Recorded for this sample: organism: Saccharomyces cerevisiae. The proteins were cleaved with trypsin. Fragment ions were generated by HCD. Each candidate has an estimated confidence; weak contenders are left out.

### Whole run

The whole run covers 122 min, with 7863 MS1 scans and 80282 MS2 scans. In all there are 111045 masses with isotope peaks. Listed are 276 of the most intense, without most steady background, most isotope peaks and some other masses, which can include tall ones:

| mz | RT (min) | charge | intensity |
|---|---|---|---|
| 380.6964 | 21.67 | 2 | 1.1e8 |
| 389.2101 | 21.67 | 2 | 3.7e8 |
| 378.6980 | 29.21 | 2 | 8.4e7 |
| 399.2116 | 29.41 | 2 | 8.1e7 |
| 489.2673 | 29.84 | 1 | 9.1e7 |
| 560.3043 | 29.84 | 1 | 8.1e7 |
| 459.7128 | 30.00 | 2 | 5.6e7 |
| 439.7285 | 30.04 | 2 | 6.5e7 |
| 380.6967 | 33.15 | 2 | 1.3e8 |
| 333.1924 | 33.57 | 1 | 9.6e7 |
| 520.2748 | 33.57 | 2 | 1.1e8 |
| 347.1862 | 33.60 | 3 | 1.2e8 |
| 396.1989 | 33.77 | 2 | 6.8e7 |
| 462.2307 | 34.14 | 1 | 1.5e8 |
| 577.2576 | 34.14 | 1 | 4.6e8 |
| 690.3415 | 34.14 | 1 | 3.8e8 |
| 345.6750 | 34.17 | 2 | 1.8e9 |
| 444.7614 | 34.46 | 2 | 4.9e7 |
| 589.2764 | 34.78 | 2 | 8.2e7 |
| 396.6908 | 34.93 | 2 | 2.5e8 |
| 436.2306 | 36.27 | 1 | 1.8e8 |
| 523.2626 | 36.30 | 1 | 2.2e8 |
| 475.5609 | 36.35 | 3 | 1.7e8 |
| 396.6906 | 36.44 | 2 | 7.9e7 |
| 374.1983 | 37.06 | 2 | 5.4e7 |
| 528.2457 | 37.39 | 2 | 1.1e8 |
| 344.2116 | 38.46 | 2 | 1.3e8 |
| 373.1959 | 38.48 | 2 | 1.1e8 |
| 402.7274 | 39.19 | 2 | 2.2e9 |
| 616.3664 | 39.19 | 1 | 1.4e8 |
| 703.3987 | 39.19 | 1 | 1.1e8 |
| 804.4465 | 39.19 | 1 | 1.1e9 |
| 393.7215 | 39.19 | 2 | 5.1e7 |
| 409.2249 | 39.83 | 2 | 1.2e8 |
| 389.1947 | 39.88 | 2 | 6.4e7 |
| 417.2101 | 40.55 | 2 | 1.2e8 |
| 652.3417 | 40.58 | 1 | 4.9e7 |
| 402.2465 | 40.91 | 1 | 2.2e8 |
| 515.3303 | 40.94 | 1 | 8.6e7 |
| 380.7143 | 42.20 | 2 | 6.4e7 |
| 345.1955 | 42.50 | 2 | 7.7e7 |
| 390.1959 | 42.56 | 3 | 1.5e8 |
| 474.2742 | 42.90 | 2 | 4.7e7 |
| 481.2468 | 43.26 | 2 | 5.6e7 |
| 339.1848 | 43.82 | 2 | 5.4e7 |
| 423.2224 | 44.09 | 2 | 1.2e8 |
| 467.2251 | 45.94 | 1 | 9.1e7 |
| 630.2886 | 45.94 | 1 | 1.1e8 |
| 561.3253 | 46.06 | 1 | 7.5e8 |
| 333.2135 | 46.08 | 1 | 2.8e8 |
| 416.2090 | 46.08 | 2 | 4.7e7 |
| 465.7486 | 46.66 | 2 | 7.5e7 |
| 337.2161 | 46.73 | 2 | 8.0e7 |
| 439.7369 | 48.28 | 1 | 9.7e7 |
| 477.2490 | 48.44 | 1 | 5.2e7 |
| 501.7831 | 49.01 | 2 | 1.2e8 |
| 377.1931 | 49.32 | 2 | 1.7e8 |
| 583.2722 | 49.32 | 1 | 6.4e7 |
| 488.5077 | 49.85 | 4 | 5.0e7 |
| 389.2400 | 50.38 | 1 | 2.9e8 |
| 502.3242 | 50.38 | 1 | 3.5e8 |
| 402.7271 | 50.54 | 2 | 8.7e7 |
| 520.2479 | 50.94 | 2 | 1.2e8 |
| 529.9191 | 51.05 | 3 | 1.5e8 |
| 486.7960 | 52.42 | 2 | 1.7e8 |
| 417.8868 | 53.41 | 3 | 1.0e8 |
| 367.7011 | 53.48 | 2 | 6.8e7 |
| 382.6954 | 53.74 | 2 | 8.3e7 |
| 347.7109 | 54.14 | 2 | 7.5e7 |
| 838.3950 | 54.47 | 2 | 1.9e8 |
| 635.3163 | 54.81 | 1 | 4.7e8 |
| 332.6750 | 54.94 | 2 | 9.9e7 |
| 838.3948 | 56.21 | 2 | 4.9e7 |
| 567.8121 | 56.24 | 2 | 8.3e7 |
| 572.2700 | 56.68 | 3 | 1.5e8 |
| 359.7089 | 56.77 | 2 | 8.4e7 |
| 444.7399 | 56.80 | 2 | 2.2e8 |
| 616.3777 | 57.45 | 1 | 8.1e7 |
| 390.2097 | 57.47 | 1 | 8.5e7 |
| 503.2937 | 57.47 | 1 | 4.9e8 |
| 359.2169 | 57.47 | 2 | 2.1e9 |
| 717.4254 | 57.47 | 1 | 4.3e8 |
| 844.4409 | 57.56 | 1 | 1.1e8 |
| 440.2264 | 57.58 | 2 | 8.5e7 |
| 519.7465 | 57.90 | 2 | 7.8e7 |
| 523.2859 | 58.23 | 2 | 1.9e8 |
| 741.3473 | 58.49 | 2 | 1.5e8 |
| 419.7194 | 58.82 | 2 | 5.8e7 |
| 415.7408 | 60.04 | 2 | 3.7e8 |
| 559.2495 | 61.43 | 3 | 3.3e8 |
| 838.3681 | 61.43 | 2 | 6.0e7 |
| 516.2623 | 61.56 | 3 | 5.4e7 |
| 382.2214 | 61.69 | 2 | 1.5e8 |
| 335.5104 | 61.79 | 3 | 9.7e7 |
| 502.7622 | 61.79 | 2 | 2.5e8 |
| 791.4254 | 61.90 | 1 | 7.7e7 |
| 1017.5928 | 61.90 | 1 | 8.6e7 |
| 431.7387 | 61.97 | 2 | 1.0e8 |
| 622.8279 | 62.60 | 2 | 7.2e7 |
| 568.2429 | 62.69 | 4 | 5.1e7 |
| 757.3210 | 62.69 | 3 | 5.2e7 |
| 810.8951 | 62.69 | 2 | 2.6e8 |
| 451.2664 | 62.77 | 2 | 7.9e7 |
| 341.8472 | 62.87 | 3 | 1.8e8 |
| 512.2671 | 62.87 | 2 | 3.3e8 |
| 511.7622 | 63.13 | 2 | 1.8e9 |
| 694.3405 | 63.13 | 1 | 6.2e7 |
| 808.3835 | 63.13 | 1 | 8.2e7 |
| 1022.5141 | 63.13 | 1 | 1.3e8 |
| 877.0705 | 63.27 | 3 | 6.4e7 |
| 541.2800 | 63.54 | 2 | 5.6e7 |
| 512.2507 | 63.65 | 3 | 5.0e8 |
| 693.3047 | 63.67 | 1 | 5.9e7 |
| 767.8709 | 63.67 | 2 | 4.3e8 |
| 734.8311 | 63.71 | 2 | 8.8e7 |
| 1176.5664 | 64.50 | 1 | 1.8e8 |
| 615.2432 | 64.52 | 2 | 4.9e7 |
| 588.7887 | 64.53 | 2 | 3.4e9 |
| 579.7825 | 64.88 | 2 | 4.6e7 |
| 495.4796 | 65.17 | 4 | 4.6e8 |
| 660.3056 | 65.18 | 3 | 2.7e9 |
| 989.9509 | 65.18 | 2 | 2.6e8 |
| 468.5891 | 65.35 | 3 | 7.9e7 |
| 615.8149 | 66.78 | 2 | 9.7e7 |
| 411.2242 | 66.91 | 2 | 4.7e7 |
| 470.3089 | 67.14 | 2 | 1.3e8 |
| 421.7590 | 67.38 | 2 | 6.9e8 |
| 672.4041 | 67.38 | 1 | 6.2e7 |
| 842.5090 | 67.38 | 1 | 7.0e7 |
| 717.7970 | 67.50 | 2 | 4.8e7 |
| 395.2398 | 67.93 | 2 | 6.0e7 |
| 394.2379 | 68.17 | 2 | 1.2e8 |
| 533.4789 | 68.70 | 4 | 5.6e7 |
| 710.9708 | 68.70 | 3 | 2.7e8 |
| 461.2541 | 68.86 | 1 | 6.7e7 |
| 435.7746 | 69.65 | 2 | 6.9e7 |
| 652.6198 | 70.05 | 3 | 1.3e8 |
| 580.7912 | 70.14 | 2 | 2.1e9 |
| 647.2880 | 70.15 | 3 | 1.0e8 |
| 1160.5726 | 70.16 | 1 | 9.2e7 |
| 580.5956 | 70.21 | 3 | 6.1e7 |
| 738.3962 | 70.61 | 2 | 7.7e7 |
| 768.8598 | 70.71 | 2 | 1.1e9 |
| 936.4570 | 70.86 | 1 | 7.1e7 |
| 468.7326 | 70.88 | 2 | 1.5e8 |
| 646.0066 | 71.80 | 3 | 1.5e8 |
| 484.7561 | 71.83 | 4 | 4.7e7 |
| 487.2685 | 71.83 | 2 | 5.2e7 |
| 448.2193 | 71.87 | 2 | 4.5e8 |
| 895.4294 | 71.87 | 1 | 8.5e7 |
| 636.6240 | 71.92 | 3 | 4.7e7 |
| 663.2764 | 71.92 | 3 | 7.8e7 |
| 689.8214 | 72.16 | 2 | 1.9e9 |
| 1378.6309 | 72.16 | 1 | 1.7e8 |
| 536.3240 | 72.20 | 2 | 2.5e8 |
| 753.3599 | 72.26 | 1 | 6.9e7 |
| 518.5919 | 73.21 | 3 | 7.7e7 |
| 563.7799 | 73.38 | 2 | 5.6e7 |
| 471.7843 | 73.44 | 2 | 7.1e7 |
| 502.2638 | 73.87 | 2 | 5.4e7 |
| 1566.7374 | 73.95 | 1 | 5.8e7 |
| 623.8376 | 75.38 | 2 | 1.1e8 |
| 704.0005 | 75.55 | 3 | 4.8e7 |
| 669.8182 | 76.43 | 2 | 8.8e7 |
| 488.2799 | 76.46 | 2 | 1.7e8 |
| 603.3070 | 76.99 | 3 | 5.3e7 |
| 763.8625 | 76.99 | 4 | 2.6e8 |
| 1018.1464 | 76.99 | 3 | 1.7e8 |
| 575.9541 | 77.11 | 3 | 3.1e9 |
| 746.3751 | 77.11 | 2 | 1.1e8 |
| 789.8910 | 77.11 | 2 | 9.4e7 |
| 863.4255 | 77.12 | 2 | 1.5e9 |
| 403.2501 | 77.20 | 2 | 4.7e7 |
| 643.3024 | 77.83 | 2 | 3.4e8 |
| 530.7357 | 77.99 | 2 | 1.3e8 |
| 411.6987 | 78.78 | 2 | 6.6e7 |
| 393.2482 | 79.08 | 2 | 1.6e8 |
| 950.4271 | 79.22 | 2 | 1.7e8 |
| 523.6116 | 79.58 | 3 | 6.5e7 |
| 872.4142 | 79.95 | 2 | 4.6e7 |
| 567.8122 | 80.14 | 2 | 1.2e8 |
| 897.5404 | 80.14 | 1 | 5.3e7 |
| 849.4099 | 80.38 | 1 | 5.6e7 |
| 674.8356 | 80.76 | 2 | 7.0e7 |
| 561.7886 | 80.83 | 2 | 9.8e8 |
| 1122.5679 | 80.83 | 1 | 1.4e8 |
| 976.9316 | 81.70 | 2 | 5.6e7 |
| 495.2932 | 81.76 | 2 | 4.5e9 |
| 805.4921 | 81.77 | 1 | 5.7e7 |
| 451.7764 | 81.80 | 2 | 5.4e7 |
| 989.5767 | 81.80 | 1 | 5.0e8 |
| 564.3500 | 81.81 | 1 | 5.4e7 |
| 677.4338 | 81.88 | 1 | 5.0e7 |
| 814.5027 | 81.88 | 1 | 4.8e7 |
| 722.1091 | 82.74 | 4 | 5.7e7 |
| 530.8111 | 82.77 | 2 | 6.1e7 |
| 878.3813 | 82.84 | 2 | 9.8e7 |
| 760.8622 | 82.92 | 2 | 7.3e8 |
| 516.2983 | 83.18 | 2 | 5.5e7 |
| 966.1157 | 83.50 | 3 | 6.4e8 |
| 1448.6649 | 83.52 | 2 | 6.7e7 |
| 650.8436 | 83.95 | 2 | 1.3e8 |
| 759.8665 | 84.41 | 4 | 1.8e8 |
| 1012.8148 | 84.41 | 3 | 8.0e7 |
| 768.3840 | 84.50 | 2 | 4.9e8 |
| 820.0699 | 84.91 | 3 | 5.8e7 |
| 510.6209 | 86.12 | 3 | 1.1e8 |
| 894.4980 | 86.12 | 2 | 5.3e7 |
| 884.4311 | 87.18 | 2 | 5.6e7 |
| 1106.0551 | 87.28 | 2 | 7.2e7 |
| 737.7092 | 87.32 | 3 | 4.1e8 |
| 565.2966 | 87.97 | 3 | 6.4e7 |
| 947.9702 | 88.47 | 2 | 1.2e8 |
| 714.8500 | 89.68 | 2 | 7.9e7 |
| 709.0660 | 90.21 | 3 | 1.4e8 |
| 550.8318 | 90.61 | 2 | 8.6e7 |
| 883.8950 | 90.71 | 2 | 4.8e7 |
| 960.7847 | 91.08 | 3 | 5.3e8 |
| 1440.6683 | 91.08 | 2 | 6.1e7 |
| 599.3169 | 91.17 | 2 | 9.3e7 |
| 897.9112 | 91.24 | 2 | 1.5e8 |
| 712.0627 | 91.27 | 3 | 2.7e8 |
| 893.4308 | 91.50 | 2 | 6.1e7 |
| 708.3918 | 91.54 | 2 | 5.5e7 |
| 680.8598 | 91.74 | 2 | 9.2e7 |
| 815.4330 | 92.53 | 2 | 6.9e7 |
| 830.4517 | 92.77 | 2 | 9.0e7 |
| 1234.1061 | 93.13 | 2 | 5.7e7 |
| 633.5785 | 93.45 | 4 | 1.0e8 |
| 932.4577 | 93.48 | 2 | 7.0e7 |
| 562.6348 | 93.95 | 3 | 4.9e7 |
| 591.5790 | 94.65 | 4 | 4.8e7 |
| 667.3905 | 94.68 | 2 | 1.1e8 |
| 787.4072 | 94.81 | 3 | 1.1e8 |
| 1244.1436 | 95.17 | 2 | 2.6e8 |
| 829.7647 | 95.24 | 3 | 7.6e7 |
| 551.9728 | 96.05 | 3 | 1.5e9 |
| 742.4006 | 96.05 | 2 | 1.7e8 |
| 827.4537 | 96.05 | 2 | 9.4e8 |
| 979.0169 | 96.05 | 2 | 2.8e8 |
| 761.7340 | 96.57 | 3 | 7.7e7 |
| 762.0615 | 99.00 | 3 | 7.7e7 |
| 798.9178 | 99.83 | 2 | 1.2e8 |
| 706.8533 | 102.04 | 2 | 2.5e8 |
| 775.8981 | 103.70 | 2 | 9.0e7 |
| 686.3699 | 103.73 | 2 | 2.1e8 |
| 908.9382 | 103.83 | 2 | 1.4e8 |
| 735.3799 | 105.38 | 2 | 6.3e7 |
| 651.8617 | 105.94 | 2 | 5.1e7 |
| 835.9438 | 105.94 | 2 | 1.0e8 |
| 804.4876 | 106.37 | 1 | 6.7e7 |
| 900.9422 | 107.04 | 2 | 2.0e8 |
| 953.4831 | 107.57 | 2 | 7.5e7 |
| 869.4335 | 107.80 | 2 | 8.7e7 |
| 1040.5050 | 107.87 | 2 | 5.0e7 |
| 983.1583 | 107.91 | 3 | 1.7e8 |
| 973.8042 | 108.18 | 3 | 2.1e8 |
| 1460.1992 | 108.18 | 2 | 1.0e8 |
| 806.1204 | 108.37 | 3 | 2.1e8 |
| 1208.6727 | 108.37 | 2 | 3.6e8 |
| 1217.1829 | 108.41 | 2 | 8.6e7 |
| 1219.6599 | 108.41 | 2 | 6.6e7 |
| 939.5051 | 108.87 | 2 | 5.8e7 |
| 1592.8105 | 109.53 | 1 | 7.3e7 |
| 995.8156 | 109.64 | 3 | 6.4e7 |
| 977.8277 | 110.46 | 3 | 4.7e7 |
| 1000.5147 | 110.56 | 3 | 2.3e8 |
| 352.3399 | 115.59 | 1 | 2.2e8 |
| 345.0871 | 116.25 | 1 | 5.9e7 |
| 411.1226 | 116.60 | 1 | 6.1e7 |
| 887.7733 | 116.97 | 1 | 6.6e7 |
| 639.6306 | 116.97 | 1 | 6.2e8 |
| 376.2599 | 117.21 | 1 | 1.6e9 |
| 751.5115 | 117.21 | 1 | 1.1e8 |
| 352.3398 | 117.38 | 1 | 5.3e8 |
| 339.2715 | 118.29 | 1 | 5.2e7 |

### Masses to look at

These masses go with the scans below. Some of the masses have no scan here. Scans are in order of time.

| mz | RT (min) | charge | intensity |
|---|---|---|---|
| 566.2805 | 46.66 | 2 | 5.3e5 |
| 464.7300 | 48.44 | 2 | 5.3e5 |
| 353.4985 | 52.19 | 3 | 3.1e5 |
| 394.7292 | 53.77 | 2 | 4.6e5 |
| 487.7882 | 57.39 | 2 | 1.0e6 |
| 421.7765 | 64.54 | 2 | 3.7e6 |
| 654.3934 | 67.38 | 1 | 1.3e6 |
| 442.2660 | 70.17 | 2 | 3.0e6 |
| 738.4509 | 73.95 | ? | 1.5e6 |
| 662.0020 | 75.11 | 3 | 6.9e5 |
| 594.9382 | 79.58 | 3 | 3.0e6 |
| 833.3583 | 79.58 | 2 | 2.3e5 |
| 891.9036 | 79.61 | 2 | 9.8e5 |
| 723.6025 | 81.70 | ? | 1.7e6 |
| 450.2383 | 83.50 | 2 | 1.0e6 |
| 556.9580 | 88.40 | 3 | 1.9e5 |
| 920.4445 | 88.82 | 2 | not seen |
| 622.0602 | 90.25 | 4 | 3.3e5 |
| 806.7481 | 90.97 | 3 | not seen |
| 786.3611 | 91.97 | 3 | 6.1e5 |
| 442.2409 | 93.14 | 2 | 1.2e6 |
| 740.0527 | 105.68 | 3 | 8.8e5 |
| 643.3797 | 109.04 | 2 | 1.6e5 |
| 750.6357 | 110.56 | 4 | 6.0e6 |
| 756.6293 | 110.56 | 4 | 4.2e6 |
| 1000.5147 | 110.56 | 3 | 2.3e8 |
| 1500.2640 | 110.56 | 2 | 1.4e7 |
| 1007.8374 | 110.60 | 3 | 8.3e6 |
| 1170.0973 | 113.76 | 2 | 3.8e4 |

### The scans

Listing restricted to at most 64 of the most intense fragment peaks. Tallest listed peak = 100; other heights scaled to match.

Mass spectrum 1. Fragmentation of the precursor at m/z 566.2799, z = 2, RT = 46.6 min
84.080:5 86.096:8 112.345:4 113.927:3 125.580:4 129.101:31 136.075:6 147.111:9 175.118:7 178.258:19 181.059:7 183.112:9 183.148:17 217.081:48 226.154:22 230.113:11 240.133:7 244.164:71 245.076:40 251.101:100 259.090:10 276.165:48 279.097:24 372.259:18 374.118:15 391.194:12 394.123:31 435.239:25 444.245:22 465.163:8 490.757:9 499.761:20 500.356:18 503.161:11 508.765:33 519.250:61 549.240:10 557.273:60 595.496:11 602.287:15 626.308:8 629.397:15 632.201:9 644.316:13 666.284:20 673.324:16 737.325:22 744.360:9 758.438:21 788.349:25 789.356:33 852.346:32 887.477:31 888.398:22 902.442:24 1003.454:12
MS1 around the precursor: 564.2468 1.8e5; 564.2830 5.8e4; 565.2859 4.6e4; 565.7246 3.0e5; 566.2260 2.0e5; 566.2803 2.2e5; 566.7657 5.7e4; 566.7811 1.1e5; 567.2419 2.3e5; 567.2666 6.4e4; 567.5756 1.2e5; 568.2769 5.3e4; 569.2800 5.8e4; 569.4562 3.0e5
Possible sequences:
  DEEEEKKPK 99%
Labelled peaks:
| m/z | ion |
|---|---|
| 84.080 | immonium K-NH3 |
| 129.101 | y1-H2O |
| 147.111 | y1 |
| 217.081 | a2 |
| 226.154 | y2-H2O |
| 244.164 | y2 |
| 245.076 | b2 |
| 259.090 | EE internal |
| 372.259 | y3 |
| 374.118 | b3 |
| 435.239 | y7-H2O(2+) |
| 444.245 | y7(2+) |
| 499.761 | y8-H2O(2+) |
| 500.356 | y4 |
| 503.161 | b4 |
| 508.765 | y8(2+) |
| 557.273 | prec-H2O(2+) |
| 629.397 | y5 |
| 632.201 | b5 |
| 758.438 | y6 |
| 887.477 | y7 |
| 888.398 | b7 |

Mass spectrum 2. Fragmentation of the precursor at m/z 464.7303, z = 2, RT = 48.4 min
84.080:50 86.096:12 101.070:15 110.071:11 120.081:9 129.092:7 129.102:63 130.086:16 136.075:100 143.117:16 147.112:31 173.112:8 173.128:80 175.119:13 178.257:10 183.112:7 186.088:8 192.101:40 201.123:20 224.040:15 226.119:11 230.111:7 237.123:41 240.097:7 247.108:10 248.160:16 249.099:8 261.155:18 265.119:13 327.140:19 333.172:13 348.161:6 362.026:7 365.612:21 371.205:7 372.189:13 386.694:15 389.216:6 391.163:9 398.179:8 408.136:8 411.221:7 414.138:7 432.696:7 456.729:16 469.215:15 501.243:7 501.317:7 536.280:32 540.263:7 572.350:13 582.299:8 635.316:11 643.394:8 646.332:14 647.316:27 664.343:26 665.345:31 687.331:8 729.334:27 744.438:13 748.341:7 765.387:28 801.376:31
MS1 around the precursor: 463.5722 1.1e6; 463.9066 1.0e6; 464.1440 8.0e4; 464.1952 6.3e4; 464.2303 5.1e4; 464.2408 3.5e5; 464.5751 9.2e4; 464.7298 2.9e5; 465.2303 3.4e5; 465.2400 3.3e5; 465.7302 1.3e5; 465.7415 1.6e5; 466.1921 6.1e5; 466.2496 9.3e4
Possible sequences:
  YTQFQNK 99%
Labelled peaks:
| m/z | ion |
|---|---|
| 84.080 | immonium K-NH3 |
| 101.070 | immonium Q |
| 120.081 | immonium F |
| 129.102 | y1-H2O |
| 130.086 | y1-NH3 |
| 136.075 | immonium Y |
| 147.112 | y1 |
| 237.123 | a2 |
| 247.108 | b2-H2O |
| 261.155 | y2 |
| 265.119 | b2 |
| 371.205 | y3-H2O |
| 372.189 | y3-NH3 |
| 389.216 | y3 |
| 536.280 | y4 |
| 647.316 | y5-NH3 |
| 664.343 | y5 |
| 765.387 | y6 |

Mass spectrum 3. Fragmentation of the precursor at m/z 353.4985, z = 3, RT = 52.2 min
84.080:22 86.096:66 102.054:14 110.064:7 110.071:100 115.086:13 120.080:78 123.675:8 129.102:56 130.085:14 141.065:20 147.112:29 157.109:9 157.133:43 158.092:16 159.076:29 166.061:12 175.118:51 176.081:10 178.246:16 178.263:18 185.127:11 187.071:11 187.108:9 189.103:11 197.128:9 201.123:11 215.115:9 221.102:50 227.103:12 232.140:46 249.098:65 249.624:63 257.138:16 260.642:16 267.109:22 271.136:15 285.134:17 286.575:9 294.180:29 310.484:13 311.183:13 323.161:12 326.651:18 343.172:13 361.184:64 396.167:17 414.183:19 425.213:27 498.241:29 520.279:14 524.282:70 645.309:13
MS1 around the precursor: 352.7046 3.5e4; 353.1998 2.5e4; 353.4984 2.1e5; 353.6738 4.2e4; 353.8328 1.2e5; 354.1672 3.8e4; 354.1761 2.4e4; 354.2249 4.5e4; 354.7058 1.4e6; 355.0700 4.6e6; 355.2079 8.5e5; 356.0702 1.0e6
Possible sequences:
  EHFFHEGR 99%
Labelled peaks:
| m/z | ion |
|---|---|
| 102.054 | a1 |
| 110.071 | immonium H |
| 120.080 | immonium F |
| 157.109 | y1-H2O |
| 158.092 | y1-NH3 |
| 159.076 | EG-CO internal |
| 175.118 | y1 |
| 187.071 | EG internal |
| 215.115 | y2-NH3 |
| 232.140 | y2 |
| 249.098 | b2-H2O |
| 249.624 | y4(2+) |
| 257.138 | HF-CO internal |
| 267.109 | b2 |
| 285.134 | HF internal |
| 310.484 | y7(3+) |
| 323.161 | y5(2+) |
| 343.172 | y3-H2O |
| 361.184 | y3 |
| 396.167 | b3-H2O |
| 414.183 | b3 |
| 498.241 | y4 |
| 645.309 | y5 |

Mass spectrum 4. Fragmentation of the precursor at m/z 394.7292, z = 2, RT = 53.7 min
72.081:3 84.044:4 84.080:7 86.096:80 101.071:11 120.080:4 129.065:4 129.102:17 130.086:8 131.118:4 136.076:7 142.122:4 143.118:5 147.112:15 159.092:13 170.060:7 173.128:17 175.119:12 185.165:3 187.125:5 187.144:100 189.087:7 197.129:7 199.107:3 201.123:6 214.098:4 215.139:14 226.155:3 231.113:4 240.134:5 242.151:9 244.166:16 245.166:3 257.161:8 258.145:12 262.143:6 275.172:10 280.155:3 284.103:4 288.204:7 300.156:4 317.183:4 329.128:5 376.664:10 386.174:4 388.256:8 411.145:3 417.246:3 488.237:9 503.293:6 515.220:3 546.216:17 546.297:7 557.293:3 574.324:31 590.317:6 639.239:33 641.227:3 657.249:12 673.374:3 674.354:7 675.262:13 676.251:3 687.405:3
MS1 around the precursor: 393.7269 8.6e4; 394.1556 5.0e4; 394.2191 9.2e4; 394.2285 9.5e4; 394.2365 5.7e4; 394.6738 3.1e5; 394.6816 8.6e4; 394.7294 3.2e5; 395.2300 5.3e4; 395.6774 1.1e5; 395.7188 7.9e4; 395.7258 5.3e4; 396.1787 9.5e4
Possible sequences:
  TIADIQK 98%
Labelled peaks:
| m/z | ion |
|---|---|
| 84.044 | immonium Q-NH3 |
| 84.080 | immonium K-NH3 |
| 86.096 | immonium L/I |
| 101.071 | immonium Q |
| 129.102 | y1-H2O |
| 130.086 | y1-NH3 |
| 147.112 | y1 |
| 187.144 | a2 |
| 197.129 | b2-H2O |
| 215.139 | b2 |
| 242.151 | IQ internal |
| 257.161 | y2-H2O |
| 258.145 | y2-NH3 |
| 275.172 | y2 |
| 300.156 | IAD internal |
| 388.256 | y3 |
| 557.293 | y5-NH3 |
| 574.324 | y5 |
| 687.405 | y6 |

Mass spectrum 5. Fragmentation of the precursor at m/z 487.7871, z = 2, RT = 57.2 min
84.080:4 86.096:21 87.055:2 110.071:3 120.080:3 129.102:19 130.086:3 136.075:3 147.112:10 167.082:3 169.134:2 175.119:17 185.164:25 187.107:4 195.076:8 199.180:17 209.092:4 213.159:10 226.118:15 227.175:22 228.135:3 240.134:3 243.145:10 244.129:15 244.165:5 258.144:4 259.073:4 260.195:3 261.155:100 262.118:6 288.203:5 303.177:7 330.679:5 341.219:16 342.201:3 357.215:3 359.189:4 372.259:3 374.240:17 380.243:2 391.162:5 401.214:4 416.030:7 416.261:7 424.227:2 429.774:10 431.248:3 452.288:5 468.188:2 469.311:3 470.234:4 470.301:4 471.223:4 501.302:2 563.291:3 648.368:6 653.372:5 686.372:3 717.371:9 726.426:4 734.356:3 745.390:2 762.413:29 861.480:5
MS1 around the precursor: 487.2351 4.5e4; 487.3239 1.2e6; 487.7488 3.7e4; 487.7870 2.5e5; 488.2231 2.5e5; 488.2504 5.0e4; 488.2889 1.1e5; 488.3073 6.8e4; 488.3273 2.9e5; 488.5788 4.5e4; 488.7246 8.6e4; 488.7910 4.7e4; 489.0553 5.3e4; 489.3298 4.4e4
Possible sequences:
  IVNFEKPK 99%
Labelled peaks:
| m/z | ion |
|---|---|
| 84.080 | immonium K-NH3 |
| 86.096 | immonium L/I |
| 87.055 | immonium N |
| 120.080 | immonium F |
| 129.102 | y1-H2O |
| 130.086 | y1-NH3 |
| 147.112 | y1 |
| 185.164 | a2 |
| 213.159 | b2 |
| 244.165 | y2 |
| 372.259 | y3 |
| 391.162 | NFE internal |
| 431.248 | y7(2+) |
| 501.302 | y4 |
| 648.368 | y5 |
| 745.390 | y6-NH3 |
| 762.413 | y6 |
| 861.480 | y7 |

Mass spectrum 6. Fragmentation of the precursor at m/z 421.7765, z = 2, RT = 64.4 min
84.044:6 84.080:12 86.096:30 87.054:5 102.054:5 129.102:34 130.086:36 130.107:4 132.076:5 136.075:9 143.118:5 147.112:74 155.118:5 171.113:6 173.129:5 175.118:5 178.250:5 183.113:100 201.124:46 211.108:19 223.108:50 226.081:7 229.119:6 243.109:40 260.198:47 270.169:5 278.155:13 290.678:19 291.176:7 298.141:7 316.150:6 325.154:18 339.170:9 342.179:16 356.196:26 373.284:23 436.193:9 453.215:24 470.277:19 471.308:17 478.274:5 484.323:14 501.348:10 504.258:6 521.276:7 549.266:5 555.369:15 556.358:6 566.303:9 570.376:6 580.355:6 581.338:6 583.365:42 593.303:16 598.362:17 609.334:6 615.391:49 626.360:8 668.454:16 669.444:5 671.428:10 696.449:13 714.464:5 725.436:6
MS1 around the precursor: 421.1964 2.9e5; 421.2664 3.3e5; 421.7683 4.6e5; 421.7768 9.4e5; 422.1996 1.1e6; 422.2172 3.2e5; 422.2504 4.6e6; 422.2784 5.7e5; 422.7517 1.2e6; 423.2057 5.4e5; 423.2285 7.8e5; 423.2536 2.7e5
Possible sequences:
  KVNQLLK 60%
  RLEALIK 35%
Another sequence also explains some of the peaks.
Labelled peaks, taking the likeliest candidate:
| m/z | ion |
|---|---|
| 84.044 | immonium Q-NH3 |
| 86.096 | immonium L/I |
| 130.086 | y1-NH3 |
| 147.112 | y1 |
| 260.198 | y2 |
| 342.179 | VNQ internal |
| 356.196 | NQL internal |
| 373.284 | y3 |
| 470.277 | b4 |
| 484.323 | y4-NH3 |
| 501.348 | y4 |
| 555.369 | a5 |
| 583.365 | b5 |
| 598.362 | y5-NH3 |
| 615.391 | y5 |
| 668.454 | a6 |
| 696.449 | b6 |
| 714.464 | y6 |

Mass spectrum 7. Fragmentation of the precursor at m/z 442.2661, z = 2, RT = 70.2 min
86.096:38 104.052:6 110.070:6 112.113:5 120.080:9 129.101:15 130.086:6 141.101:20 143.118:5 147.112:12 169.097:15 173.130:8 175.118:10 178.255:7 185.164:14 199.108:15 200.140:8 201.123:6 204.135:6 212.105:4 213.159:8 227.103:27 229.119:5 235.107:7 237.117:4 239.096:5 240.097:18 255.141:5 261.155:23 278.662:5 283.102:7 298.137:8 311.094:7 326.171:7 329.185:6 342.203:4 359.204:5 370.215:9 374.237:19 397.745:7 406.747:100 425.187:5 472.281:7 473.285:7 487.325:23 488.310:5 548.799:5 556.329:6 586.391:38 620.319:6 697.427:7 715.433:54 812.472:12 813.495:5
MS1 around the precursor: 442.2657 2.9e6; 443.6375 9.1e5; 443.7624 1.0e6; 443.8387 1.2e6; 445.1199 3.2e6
Possible sequences:
  APEVLLGGK 99%
Labelled peaks:
| m/z | ion |
|---|---|
| 86.096 | immonium L/I |
| 129.101 | y1-H2O |
| 130.086 | y1-NH3 |
| 141.101 | a2 |
| 147.112 | y1 |
| 169.097 | b2 |
| 185.164 | VL-CO internal |
| 199.108 | PE-CO internal |
| 201.123 | EV-CO internal |
| 204.135 | y2 |
| 213.159 | VL internal |
| 227.103 | PE internal |
| 229.119 | EV internal |
| 261.155 | y3 |
| 298.137 | b3 |
| 326.171 | PEV internal |
| 342.203 | EVL internal |
| 374.237 | y4 |
| 397.745 | y8-H2O(2+) |
| 406.747 | y8(2+) |
| 487.325 | y5 |
| 586.391 | y6 |
| 697.427 | y7-H2O |
| 715.433 | y7 |
| 812.472 | y8 |

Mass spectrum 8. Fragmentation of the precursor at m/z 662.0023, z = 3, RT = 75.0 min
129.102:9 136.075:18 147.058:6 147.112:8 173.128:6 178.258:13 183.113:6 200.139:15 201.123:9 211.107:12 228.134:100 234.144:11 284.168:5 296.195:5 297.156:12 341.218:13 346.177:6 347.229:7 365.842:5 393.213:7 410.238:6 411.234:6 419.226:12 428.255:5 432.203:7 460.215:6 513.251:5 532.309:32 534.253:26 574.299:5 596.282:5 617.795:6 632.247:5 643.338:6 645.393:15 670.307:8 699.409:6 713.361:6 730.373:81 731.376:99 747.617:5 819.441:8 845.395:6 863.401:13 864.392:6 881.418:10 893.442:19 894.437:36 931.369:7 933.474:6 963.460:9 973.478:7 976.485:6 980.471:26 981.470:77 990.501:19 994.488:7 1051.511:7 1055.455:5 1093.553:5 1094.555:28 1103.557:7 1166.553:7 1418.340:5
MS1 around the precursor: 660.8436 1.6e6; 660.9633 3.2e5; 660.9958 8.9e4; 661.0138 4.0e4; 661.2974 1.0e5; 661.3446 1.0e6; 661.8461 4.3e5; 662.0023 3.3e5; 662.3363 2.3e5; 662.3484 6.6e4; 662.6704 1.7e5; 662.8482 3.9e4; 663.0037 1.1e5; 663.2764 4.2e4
Possible sequences:
  LVNHDNTSLGNC[+71.0371]IGQLSK 85%
  something unlisted 15%
Labelled peaks:
| m/z | ion |
|---|---|
| 129.102 | y1-H2O |
| 147.112 | y1 |
| 234.144 | y2 |
| 347.229 | y3 |
| 432.203 | b8-H2O(2+) |
| 532.309 | y5 |
| 645.393 | y6 |
| 670.307 | b12(2+) |
| 819.441 | y7 |
| 863.401 | b8-H2O |
| 864.392 | b8-NH3 |
| 881.418 | b8 |
| 933.474 | y8 |
| 973.478 | y9-NH3 |
| 976.485 | b9-H2O |
| 990.501 | y9 |
| 994.488 | b9 |
| 1051.511 | b10 |

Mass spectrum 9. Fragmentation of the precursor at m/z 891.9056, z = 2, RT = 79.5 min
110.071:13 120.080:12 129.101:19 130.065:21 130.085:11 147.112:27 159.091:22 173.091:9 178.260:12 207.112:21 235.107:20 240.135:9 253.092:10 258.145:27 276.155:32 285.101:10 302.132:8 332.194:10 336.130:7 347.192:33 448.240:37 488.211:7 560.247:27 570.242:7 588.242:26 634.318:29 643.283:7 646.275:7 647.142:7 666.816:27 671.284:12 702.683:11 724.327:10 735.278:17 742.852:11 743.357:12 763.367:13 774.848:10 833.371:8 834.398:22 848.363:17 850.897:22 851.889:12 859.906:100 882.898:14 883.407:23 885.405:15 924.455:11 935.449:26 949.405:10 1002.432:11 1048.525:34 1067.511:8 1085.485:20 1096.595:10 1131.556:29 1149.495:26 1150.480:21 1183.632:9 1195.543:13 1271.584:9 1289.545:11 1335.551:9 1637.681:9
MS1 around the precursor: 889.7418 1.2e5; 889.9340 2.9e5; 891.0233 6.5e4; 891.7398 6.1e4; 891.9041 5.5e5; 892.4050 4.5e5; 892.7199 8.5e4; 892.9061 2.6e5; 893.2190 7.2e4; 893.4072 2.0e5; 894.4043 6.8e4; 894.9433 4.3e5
Possible sequences:
  SFTDHM[Oxidation]LTAEWTAEK 99%
Labelled peaks:
| m/z | ion |
|---|---|
| 110.071 | immonium H |
| 120.080 | immonium F |
| 129.101 | y1-H2O |
| 130.085 | y1-NH3 |
| 147.112 | y1 |
| 159.091 | immonium W |
| 173.091 | TA internal |
| 207.112 | a2 |
| 235.107 | b2 |
| 253.092 | DH internal |
| 258.145 | y2-H2O |
| 276.155 | y2 |
| 285.101 | HM[Oxidation] internal |
| 302.132 | TAE internal |
| 347.192 | y3 |
| 448.240 | y4 |
| 488.211 | TAEW internal |
| 560.247 | a5 |
| 588.242 | b5 |
| 634.318 | y5 |
| 666.816 | y11(2+) |
| 724.327 | y12(2+) |
| 735.278 | b6 |
| 742.852 | y13-CH4SO(2+) |
| 743.357 | y13-CH4SO(2+) 13C |
| 763.367 | y6 |
| 774.848 | y13(2+) |
| 834.398 | y7 |
| 848.363 | b7 |
| 859.906 | prec-CH4SO(2+) |
| 882.898 | prec-H2O(2+) |
| 883.407 | prec-H2O(2+) 13C |
| 885.405 | b8-CH4SO |
| 935.449 | y8 |
| 949.405 | b8 |
| 1002.432 | b9-H2O |
| 1048.525 | y9 |
| 1085.485 | b10-CH4SO |
| 1149.495 | b10 |
| 1335.551 | b11 |

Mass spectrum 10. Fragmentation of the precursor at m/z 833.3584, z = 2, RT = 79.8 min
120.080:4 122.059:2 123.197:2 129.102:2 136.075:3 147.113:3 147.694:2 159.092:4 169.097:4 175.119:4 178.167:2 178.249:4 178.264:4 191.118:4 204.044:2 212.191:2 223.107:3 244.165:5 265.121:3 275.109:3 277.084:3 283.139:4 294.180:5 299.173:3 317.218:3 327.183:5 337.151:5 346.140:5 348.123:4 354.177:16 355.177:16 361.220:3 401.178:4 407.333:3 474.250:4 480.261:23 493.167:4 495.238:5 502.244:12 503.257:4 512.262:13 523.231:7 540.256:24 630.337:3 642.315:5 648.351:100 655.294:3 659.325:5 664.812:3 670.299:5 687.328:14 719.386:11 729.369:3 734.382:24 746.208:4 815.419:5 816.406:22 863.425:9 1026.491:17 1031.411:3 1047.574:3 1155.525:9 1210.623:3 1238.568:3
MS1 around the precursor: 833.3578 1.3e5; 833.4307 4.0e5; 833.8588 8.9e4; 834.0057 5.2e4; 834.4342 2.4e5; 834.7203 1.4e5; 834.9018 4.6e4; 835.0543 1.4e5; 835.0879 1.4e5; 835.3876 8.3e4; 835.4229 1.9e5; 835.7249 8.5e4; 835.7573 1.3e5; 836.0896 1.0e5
Possible sequences:
  EYAM[Oxidation]EYEPEFVSR 99%
Labelled peaks:
| m/z | ion |
|---|---|
| 120.080 | immonium F |
| 136.075 | immonium Y |
| 175.119 | y1 |
| 265.121 | a2 |
| 346.140 | b3-H2O |
| 361.220 | y3 |
| 734.382 | y6 |
| 863.425 | y7 |
| 1026.491 | y8 |
| 1155.525 | y9 |
| 1238.568 | y10-CH4SO |

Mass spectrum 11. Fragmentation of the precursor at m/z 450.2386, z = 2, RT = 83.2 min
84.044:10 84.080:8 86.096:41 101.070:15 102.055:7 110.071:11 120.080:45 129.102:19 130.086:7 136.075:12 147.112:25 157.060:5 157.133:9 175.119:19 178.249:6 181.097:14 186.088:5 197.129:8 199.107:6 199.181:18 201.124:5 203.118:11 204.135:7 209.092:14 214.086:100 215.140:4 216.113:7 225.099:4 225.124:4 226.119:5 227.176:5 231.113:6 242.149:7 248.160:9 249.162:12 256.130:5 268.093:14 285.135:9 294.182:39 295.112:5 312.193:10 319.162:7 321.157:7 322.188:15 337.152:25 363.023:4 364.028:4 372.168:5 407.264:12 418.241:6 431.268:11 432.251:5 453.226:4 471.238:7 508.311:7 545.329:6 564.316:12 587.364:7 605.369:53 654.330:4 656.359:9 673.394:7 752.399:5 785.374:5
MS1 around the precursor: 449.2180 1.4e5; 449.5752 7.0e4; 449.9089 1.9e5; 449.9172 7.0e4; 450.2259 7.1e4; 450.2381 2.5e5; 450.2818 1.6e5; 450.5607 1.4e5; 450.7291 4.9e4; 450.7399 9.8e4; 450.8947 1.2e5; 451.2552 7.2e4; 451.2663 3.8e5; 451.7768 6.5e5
Possible sequences:
  FM[Oxidation]PTLFK 99%
Labelled peaks:
| m/z | ion |
|---|---|
| 84.080 | immonium K-NH3 |
| 86.096 | immonium L/I |
| 120.080 | immonium F |
| 129.102 | y1-H2O |
| 130.086 | y1-NH3 |
| 147.112 | y1 |
| 231.113 | b2-CH4SO |
| 294.182 | y2 |
| 295.112 | b2 |
| 312.193 | PTL internal |
| 407.264 | y3 |
| 418.241 | prec-CH4SO(2+) |
| 508.311 | y4 |
| 605.369 | y5 |
| 752.399 | y6 |

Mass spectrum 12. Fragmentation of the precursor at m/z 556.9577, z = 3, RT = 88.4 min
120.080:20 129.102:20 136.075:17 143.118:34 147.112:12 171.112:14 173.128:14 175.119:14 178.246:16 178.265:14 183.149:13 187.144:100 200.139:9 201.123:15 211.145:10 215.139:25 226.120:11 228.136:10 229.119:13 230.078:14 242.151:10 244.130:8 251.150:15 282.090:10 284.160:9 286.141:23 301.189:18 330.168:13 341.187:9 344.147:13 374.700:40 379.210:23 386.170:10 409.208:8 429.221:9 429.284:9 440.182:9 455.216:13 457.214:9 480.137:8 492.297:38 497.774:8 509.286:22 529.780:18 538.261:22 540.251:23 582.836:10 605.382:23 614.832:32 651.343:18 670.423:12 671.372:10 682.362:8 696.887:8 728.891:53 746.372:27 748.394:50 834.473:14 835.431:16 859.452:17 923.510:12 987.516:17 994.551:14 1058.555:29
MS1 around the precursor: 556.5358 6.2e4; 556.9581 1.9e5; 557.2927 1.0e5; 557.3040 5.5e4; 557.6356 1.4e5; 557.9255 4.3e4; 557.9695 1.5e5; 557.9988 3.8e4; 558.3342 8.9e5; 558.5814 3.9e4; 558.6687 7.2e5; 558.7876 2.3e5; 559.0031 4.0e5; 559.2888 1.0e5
Possible sequences:
  LHQLLNDSPLEDKF 99%
Labelled peaks:
| m/z | ion |
|---|---|
| 120.080 | immonium F |
| 251.150 | b2 |
| 374.700 | y6(2+) |
| 379.210 | b3 |
| 409.208 | y3 |
| 455.216 | PLED internal |
| 492.297 | b4 |
| 538.261 | y4 |
| 605.382 | b5 |
| 651.343 | y5 |
| 748.394 | y6 |
| 835.431 | y7 |

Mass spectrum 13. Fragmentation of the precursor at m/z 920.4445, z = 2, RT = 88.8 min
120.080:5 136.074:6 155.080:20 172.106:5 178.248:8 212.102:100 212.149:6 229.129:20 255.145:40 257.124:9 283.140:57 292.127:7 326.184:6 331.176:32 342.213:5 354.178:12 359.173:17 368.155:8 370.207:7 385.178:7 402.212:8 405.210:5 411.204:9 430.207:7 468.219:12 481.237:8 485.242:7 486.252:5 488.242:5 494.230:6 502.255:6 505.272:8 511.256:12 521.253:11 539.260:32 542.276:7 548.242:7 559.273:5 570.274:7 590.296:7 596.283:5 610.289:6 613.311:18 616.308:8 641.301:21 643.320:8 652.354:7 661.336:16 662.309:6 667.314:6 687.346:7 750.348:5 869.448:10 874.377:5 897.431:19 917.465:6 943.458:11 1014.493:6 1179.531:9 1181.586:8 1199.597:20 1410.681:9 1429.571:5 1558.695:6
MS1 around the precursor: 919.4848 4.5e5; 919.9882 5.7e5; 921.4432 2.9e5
Possible sequences: no reliable match

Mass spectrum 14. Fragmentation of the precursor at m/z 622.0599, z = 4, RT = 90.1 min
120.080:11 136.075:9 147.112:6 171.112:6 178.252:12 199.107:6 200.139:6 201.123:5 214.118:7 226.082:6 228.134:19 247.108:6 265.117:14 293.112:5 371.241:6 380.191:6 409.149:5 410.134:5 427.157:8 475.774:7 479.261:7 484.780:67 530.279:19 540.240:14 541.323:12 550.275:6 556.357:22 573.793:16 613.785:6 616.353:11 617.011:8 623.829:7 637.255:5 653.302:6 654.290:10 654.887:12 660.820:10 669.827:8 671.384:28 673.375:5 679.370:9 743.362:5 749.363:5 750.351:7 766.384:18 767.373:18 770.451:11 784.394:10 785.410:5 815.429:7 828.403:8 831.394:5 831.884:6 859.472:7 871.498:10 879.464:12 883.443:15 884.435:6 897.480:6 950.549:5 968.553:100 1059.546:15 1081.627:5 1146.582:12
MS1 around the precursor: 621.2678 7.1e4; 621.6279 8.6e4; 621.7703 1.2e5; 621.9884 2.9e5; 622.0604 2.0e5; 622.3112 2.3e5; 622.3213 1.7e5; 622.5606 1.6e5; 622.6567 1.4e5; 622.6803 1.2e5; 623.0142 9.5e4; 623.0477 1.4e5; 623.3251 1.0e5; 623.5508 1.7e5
Possible sequences:
  ELHPDHVPTVGSSFVGM[Oxidation]SLFNAK 90%
Labelled peaks:
| m/z | ion |
|---|---|
| 120.080 | immonium F |
| 147.112 | y1 |
| 200.139 | y2-H2O |
| 201.123 | y2-NH3 |
| 380.191 | b3 |
| 479.261 | y4 |
| 669.827 | b13-H2O(2+) |
| 679.370 | y6 |
| 743.362 | b14-H2O(2+) |
| 828.403 | b7 |
| 883.443 | y8 |

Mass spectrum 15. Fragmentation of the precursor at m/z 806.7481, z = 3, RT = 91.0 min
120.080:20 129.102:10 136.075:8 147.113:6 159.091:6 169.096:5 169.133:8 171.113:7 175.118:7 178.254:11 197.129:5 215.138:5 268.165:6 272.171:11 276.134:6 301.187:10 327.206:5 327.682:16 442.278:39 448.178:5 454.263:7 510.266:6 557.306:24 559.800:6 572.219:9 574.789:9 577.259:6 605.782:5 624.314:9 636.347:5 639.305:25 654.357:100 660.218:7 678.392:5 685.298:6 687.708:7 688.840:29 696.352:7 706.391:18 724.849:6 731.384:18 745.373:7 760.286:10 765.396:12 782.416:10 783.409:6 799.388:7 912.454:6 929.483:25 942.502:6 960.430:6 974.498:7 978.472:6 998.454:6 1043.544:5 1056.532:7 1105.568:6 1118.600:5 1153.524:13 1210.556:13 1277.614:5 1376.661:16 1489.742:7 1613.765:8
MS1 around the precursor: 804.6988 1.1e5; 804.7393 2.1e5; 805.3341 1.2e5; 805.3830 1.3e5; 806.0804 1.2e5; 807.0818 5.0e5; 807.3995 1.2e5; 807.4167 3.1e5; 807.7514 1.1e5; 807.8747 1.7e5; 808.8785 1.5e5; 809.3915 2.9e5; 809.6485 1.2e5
Possible sequences:
  VPAITSHVPTDEELFQPN[Deamidated]GIPR 99%
Labelled peaks:
| m/z | ion |
|---|---|
| 120.080 | immonium F |
| 169.096 | PA internal |
| 169.133 | a2 |
| 171.113 | GI internal |
| 175.118 | y1 |
| 197.129 | b2 |
| 215.138 | IT internal |
| 268.165 | b3 |
| 272.171 | y2 |
| 276.134 | FQ internal |
| 327.682 | y6(2+) |
| 442.278 | y4 |
| 557.306 | y5 |
| 559.800 | b11(2+) |
| 572.219 | PTDEE internal |
| 624.314 | b12(2+) |
| 654.357 | y6 |
| 678.392 | a7 |
| 685.298 | PTDEEL internal |
| 688.840 | b13(2+) |
| 706.391 | b7 |
| 745.373 | b14(2+) |
| 765.396 | y7-NH3 |
| 782.416 | y7 |
| 912.454 | y8-NH3 |
| 929.483 | y8 |
| 1118.600 | b11 |
| 1376.661 | b13 |
| 1489.742 | b14 |
| 1613.765 | y14 |

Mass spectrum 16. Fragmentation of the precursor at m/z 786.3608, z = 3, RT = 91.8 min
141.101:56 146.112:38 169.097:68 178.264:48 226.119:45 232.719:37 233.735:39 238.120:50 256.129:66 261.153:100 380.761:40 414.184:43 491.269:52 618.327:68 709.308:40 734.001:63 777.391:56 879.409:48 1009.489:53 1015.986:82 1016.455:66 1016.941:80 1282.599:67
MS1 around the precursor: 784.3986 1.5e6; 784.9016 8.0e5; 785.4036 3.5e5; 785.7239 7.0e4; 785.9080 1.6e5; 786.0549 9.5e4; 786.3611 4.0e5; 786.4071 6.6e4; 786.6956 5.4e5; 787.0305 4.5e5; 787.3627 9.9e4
Possible sequences: not identified

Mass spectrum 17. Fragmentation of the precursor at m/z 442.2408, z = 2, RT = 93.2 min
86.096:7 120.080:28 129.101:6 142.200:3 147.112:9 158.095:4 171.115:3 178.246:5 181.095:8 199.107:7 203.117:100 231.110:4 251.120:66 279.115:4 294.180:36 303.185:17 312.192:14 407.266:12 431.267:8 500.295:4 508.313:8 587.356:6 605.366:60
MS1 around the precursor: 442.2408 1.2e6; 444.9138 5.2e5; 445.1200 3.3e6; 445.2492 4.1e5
Compared with scan 11, this peptide measures about 16.00 Da lighter. Recurring here: scan 11's y1, y2, y3, y4 and y5. Shifted by that mass: that scan's b2 to 279.115.
Possible sequences:
  FMPTLFK 99%
Labelled peaks:
| m/z | ion |
|---|---|
| 86.096 | immonium L/I |
| 120.080 | immonium F |
| 129.101 | y1-H2O |
| 147.112 | y1 |
| 181.095 | PT-H2O internal |
| 199.107 | PT internal |
| 251.120 | a2 |
| 279.115 | b2 |
| 294.180 | y2 |
| 303.185 | y5(2+) |
| 312.192 | PTL internal |
| 407.266 | y3 |
| 508.313 | y4 |
| 587.356 | y5-H2O |
| 605.366 | y5 |

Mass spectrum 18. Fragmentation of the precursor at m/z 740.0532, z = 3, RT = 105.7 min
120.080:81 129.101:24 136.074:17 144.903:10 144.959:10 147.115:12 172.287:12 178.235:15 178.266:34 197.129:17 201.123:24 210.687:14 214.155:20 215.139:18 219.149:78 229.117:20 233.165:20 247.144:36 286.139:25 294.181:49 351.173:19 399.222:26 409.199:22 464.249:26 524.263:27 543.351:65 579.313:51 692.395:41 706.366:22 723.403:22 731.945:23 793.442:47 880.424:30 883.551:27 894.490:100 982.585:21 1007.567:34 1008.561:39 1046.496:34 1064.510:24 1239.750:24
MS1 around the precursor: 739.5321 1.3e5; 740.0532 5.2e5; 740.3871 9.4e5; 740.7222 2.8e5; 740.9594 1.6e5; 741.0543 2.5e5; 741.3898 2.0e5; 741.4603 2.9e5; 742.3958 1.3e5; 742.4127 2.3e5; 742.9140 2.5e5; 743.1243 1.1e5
Possible sequences:
  FVEDKFNPSFITTIGIDFK 99%
Labelled peaks:
| m/z | ion |
|---|---|
| 120.080 | immonium F |
| 129.101 | y1-H2O |
| 147.115 | y1 |
| 197.129 | IT-H2O internal |
| 201.123 | VE-CO internal |
| 215.139 | IT internal |
| 219.149 | a2 |
| 229.117 | VE internal |
| 247.144 | b2 |
| 286.139 | GID internal |
| 294.181 | y2 |
| 399.222 | IGID internal |
| 579.313 | y5 |
| 692.395 | y6 |
| 793.442 | y7 |
| 880.424 | b7 |
| 894.490 | y8 |
| 1007.567 | y9 |
| 1008.561 | y9 13C |
| 1046.496 | b9-H2O |
| 1064.510 | b9 |

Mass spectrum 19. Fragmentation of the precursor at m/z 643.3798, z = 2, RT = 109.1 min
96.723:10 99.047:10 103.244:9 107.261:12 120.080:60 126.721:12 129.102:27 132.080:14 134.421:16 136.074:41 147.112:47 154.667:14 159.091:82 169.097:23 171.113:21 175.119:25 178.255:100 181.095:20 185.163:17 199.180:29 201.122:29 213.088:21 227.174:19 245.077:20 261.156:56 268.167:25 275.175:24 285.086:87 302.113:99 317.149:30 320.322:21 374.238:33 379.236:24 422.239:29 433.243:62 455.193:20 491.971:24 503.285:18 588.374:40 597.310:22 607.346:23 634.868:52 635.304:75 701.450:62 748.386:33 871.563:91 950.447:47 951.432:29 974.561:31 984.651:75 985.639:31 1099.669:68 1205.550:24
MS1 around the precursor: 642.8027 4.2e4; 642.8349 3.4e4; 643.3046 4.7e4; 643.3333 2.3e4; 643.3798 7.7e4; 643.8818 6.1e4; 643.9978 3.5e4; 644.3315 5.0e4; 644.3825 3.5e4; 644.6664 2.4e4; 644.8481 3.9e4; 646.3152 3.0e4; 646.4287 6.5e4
Possible sequences:
  WDLGLLTLINK 99%
Labelled peaks:
| m/z | ion |
|---|---|
| 129.102 | y1-H2O |
| 147.112 | y1 |
| 159.091 | immonium W |
| 261.156 | y2 |
| 302.113 | b2 |
| 374.238 | y3 |
| 588.374 | y5 |
| 634.868 | prec-NH3(2+) |
| 701.450 | y6 |
| 871.563 | y8 |
| 984.651 | y9 |
| 1099.669 | y10 |

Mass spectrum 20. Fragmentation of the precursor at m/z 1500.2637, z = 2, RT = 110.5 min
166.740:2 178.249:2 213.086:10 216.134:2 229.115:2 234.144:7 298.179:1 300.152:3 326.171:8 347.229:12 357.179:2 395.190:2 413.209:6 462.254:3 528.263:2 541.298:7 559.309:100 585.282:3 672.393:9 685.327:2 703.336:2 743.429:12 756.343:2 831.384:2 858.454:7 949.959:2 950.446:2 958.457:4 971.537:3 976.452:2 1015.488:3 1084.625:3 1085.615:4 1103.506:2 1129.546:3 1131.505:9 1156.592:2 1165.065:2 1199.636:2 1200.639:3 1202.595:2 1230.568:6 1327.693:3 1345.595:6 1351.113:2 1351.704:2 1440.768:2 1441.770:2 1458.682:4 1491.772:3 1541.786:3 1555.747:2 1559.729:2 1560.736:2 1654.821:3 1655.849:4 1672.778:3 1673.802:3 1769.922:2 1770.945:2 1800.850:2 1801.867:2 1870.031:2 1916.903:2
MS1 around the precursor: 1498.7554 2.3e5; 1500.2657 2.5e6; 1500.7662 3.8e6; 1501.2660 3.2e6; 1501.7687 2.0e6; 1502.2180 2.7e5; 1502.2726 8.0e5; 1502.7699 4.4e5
Possible sequences:
  AIDSSQTAGYHVDLTIQDLLDAIPDISK 99%
Labelled peaks:
| m/z | ion |
|---|---|
| 213.086 | PD internal |
| 216.134 | y2-H2O |
| 229.115 | ID internal |
| 234.144 | y2 |
| 300.152 | b3 |
| 326.171 | IPD internal |
| 347.229 | y3 |
| 357.179 | IQD internal |
| 462.254 | y4 |
| 541.298 | y5-H2O |
| 559.309 | y5 |
| 672.393 | y6 |
| 685.327 | b7-H2O |
| 703.336 | b7 |
| 743.429 | y7 |
| 756.343 | b8-H2O |
| 831.384 | b9 |
| 858.454 | y8 |
| 958.457 | b18(2+) |
| 971.537 | y9 |
| 976.452 | b10-H2O |
| 1084.625 | y10 |
| 1103.506 | a11 |
| 1131.505 | b11 |
| 1199.636 | y11 |
| 1200.639 | y11 13C |
| 1230.568 | b12 |
| 1327.693 | y12 |
| 1345.595 | b13 |
| 1440.768 | y13 |
| 1441.770 | y13 13C |
| 1458.682 | b14 |
| 1491.772 | prec-NH3(2+) |
| 1559.729 | b15 |
| 1560.736 | b15 13C |
| 1654.821 | b16-H2O |
| 1769.922 | y16 |
| 1800.850 | b17 |
| 1801.867 | b17 13C |

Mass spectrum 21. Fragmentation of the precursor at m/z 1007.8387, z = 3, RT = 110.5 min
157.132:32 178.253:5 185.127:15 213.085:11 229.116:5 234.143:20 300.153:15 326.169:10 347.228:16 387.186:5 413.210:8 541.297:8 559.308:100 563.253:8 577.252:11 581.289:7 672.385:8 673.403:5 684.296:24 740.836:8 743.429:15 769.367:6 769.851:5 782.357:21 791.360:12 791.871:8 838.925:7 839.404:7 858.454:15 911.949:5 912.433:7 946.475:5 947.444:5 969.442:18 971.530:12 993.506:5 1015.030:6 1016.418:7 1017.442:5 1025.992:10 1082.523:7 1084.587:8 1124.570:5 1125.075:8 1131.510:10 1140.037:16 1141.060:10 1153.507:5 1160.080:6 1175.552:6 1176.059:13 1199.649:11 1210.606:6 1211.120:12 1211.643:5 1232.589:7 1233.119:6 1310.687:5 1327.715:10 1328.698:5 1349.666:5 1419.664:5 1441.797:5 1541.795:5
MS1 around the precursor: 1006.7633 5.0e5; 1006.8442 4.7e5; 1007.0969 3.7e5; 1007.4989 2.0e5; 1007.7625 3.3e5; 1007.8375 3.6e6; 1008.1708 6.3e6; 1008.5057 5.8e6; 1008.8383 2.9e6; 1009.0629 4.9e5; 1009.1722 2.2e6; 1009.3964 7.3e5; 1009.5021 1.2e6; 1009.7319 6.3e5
Possible sequences: not identified

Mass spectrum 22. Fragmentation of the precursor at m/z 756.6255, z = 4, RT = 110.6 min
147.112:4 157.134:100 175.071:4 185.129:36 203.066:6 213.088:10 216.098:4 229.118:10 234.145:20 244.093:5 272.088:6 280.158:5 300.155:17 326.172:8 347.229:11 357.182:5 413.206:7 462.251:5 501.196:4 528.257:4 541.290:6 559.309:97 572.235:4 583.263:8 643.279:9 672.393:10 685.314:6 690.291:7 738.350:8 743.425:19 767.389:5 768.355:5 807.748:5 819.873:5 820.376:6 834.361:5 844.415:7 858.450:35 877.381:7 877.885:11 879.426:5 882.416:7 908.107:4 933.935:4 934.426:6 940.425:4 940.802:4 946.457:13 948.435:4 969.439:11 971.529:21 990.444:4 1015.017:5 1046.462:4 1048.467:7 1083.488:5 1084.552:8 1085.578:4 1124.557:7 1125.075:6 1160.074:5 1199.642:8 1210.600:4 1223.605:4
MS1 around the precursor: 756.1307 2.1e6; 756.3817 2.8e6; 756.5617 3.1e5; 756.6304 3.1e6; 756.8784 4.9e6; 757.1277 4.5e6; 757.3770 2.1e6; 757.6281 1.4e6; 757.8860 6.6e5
Possible sequences:
  AIDSSQTAGYHVDLTIQDLLDAIPDISK with an aluminium ion in place of three protons (+23.958 Da); the site is not settled 40%
  something unlisted 60%
Labelled peaks:
| m/z | ion |
|---|---|
| 147.112 | y1 |
| 157.134 | a2 |
| 175.071 | SS internal |
| 185.129 | b2 |
| 203.066 | DS internal |
| 213.088 | PD internal |
| 216.098 | SQ internal |
| 229.118 | ID internal |
| 234.145 | y2 |
| 244.093 | QD internal |
| 280.158 | y5(2+) |
| 300.155 | b3 |
| 326.172 | IPD internal |
| 347.229 | y3 |
| 413.206 | PDIS internal |
| 462.251 | y4 |
| 559.309 | y5 |
| 672.393 | y6 |
| 685.314 | b7-H2O |
| 743.425 | y7 |
| 858.450 | y8 |
| 1199.642 | y11 |

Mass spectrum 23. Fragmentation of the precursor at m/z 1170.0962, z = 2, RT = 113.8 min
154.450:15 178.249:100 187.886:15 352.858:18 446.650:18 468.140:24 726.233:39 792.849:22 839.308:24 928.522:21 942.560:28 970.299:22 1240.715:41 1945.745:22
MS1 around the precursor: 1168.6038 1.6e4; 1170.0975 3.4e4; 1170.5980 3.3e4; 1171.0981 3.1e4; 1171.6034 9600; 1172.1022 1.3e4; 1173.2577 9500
Possible sequences:
  [Acetyl]-M[Oxidation]DYEEILFGLQPILNASSIK 90%
Labelled peaks:
| m/z | ion |
|---|---|
| 468.140 | b3 |
| 726.233 | b5 |
| 839.308 | b6 |
| 942.560 | y9 |
| 1240.715 | y12 |

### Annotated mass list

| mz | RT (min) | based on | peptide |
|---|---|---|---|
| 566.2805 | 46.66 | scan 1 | DEEEEKKPK |
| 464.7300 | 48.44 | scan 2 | YTQFQNK |
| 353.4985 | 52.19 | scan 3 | EHFFHEGR |
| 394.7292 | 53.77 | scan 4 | TIADIQK |
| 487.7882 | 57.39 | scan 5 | IVNFEKPK |
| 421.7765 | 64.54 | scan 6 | KVNQLLK (uncertain) |
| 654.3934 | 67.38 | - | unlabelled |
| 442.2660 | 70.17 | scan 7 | APEVLLGGK |
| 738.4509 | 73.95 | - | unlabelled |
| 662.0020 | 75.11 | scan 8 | LVNHDNTSLGNC[+71.0371]IGQLSK |
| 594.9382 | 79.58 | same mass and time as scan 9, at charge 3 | SFTDHM[Oxidation]LTAEWTAEK |
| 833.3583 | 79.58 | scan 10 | EYAM[Oxidation]EYEPEFVSR |
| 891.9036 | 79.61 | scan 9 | SFTDHM[Oxidation]LTAEWTAEK |
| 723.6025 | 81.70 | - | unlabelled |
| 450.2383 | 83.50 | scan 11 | FM[Oxidation]PTLFK |
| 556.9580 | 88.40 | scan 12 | LHQLLNDSPLEDKF |
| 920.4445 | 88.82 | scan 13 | unlabelled |
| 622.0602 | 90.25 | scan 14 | ELHPDHVPTVGSSFVGM[Oxidation]SLFNAK |
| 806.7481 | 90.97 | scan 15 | VPAITSHVPTDEELFQPN[Deamidated]GIPR |
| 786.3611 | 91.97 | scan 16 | unlabelled |
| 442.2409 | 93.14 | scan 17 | FMPTLFK |
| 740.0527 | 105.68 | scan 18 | FVEDKFNPSFITTIGIDFK |
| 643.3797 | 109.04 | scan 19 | WDLGLLTLINK |
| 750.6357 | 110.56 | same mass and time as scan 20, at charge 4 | AIDSSQTAGYHVDLTIQDLLDAIPDISK |
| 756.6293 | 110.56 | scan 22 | AIDSSQTAGYHVDLTIQDLLDAIPDISK, carrying an aluminium ion in place of three protons (+23.958 Da) at an undetermined site (only a guess) |
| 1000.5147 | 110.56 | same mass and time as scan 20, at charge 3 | AIDSSQTAGYHVDLTIQDLLDAIPDISK |
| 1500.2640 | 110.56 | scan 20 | AIDSSQTAGYHVDLTIQDLLDAIPDISK |
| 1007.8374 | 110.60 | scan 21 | unlabelled |
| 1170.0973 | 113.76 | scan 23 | [Acetyl]-M[Oxidation]DYEEILFGLQPILNASSIK |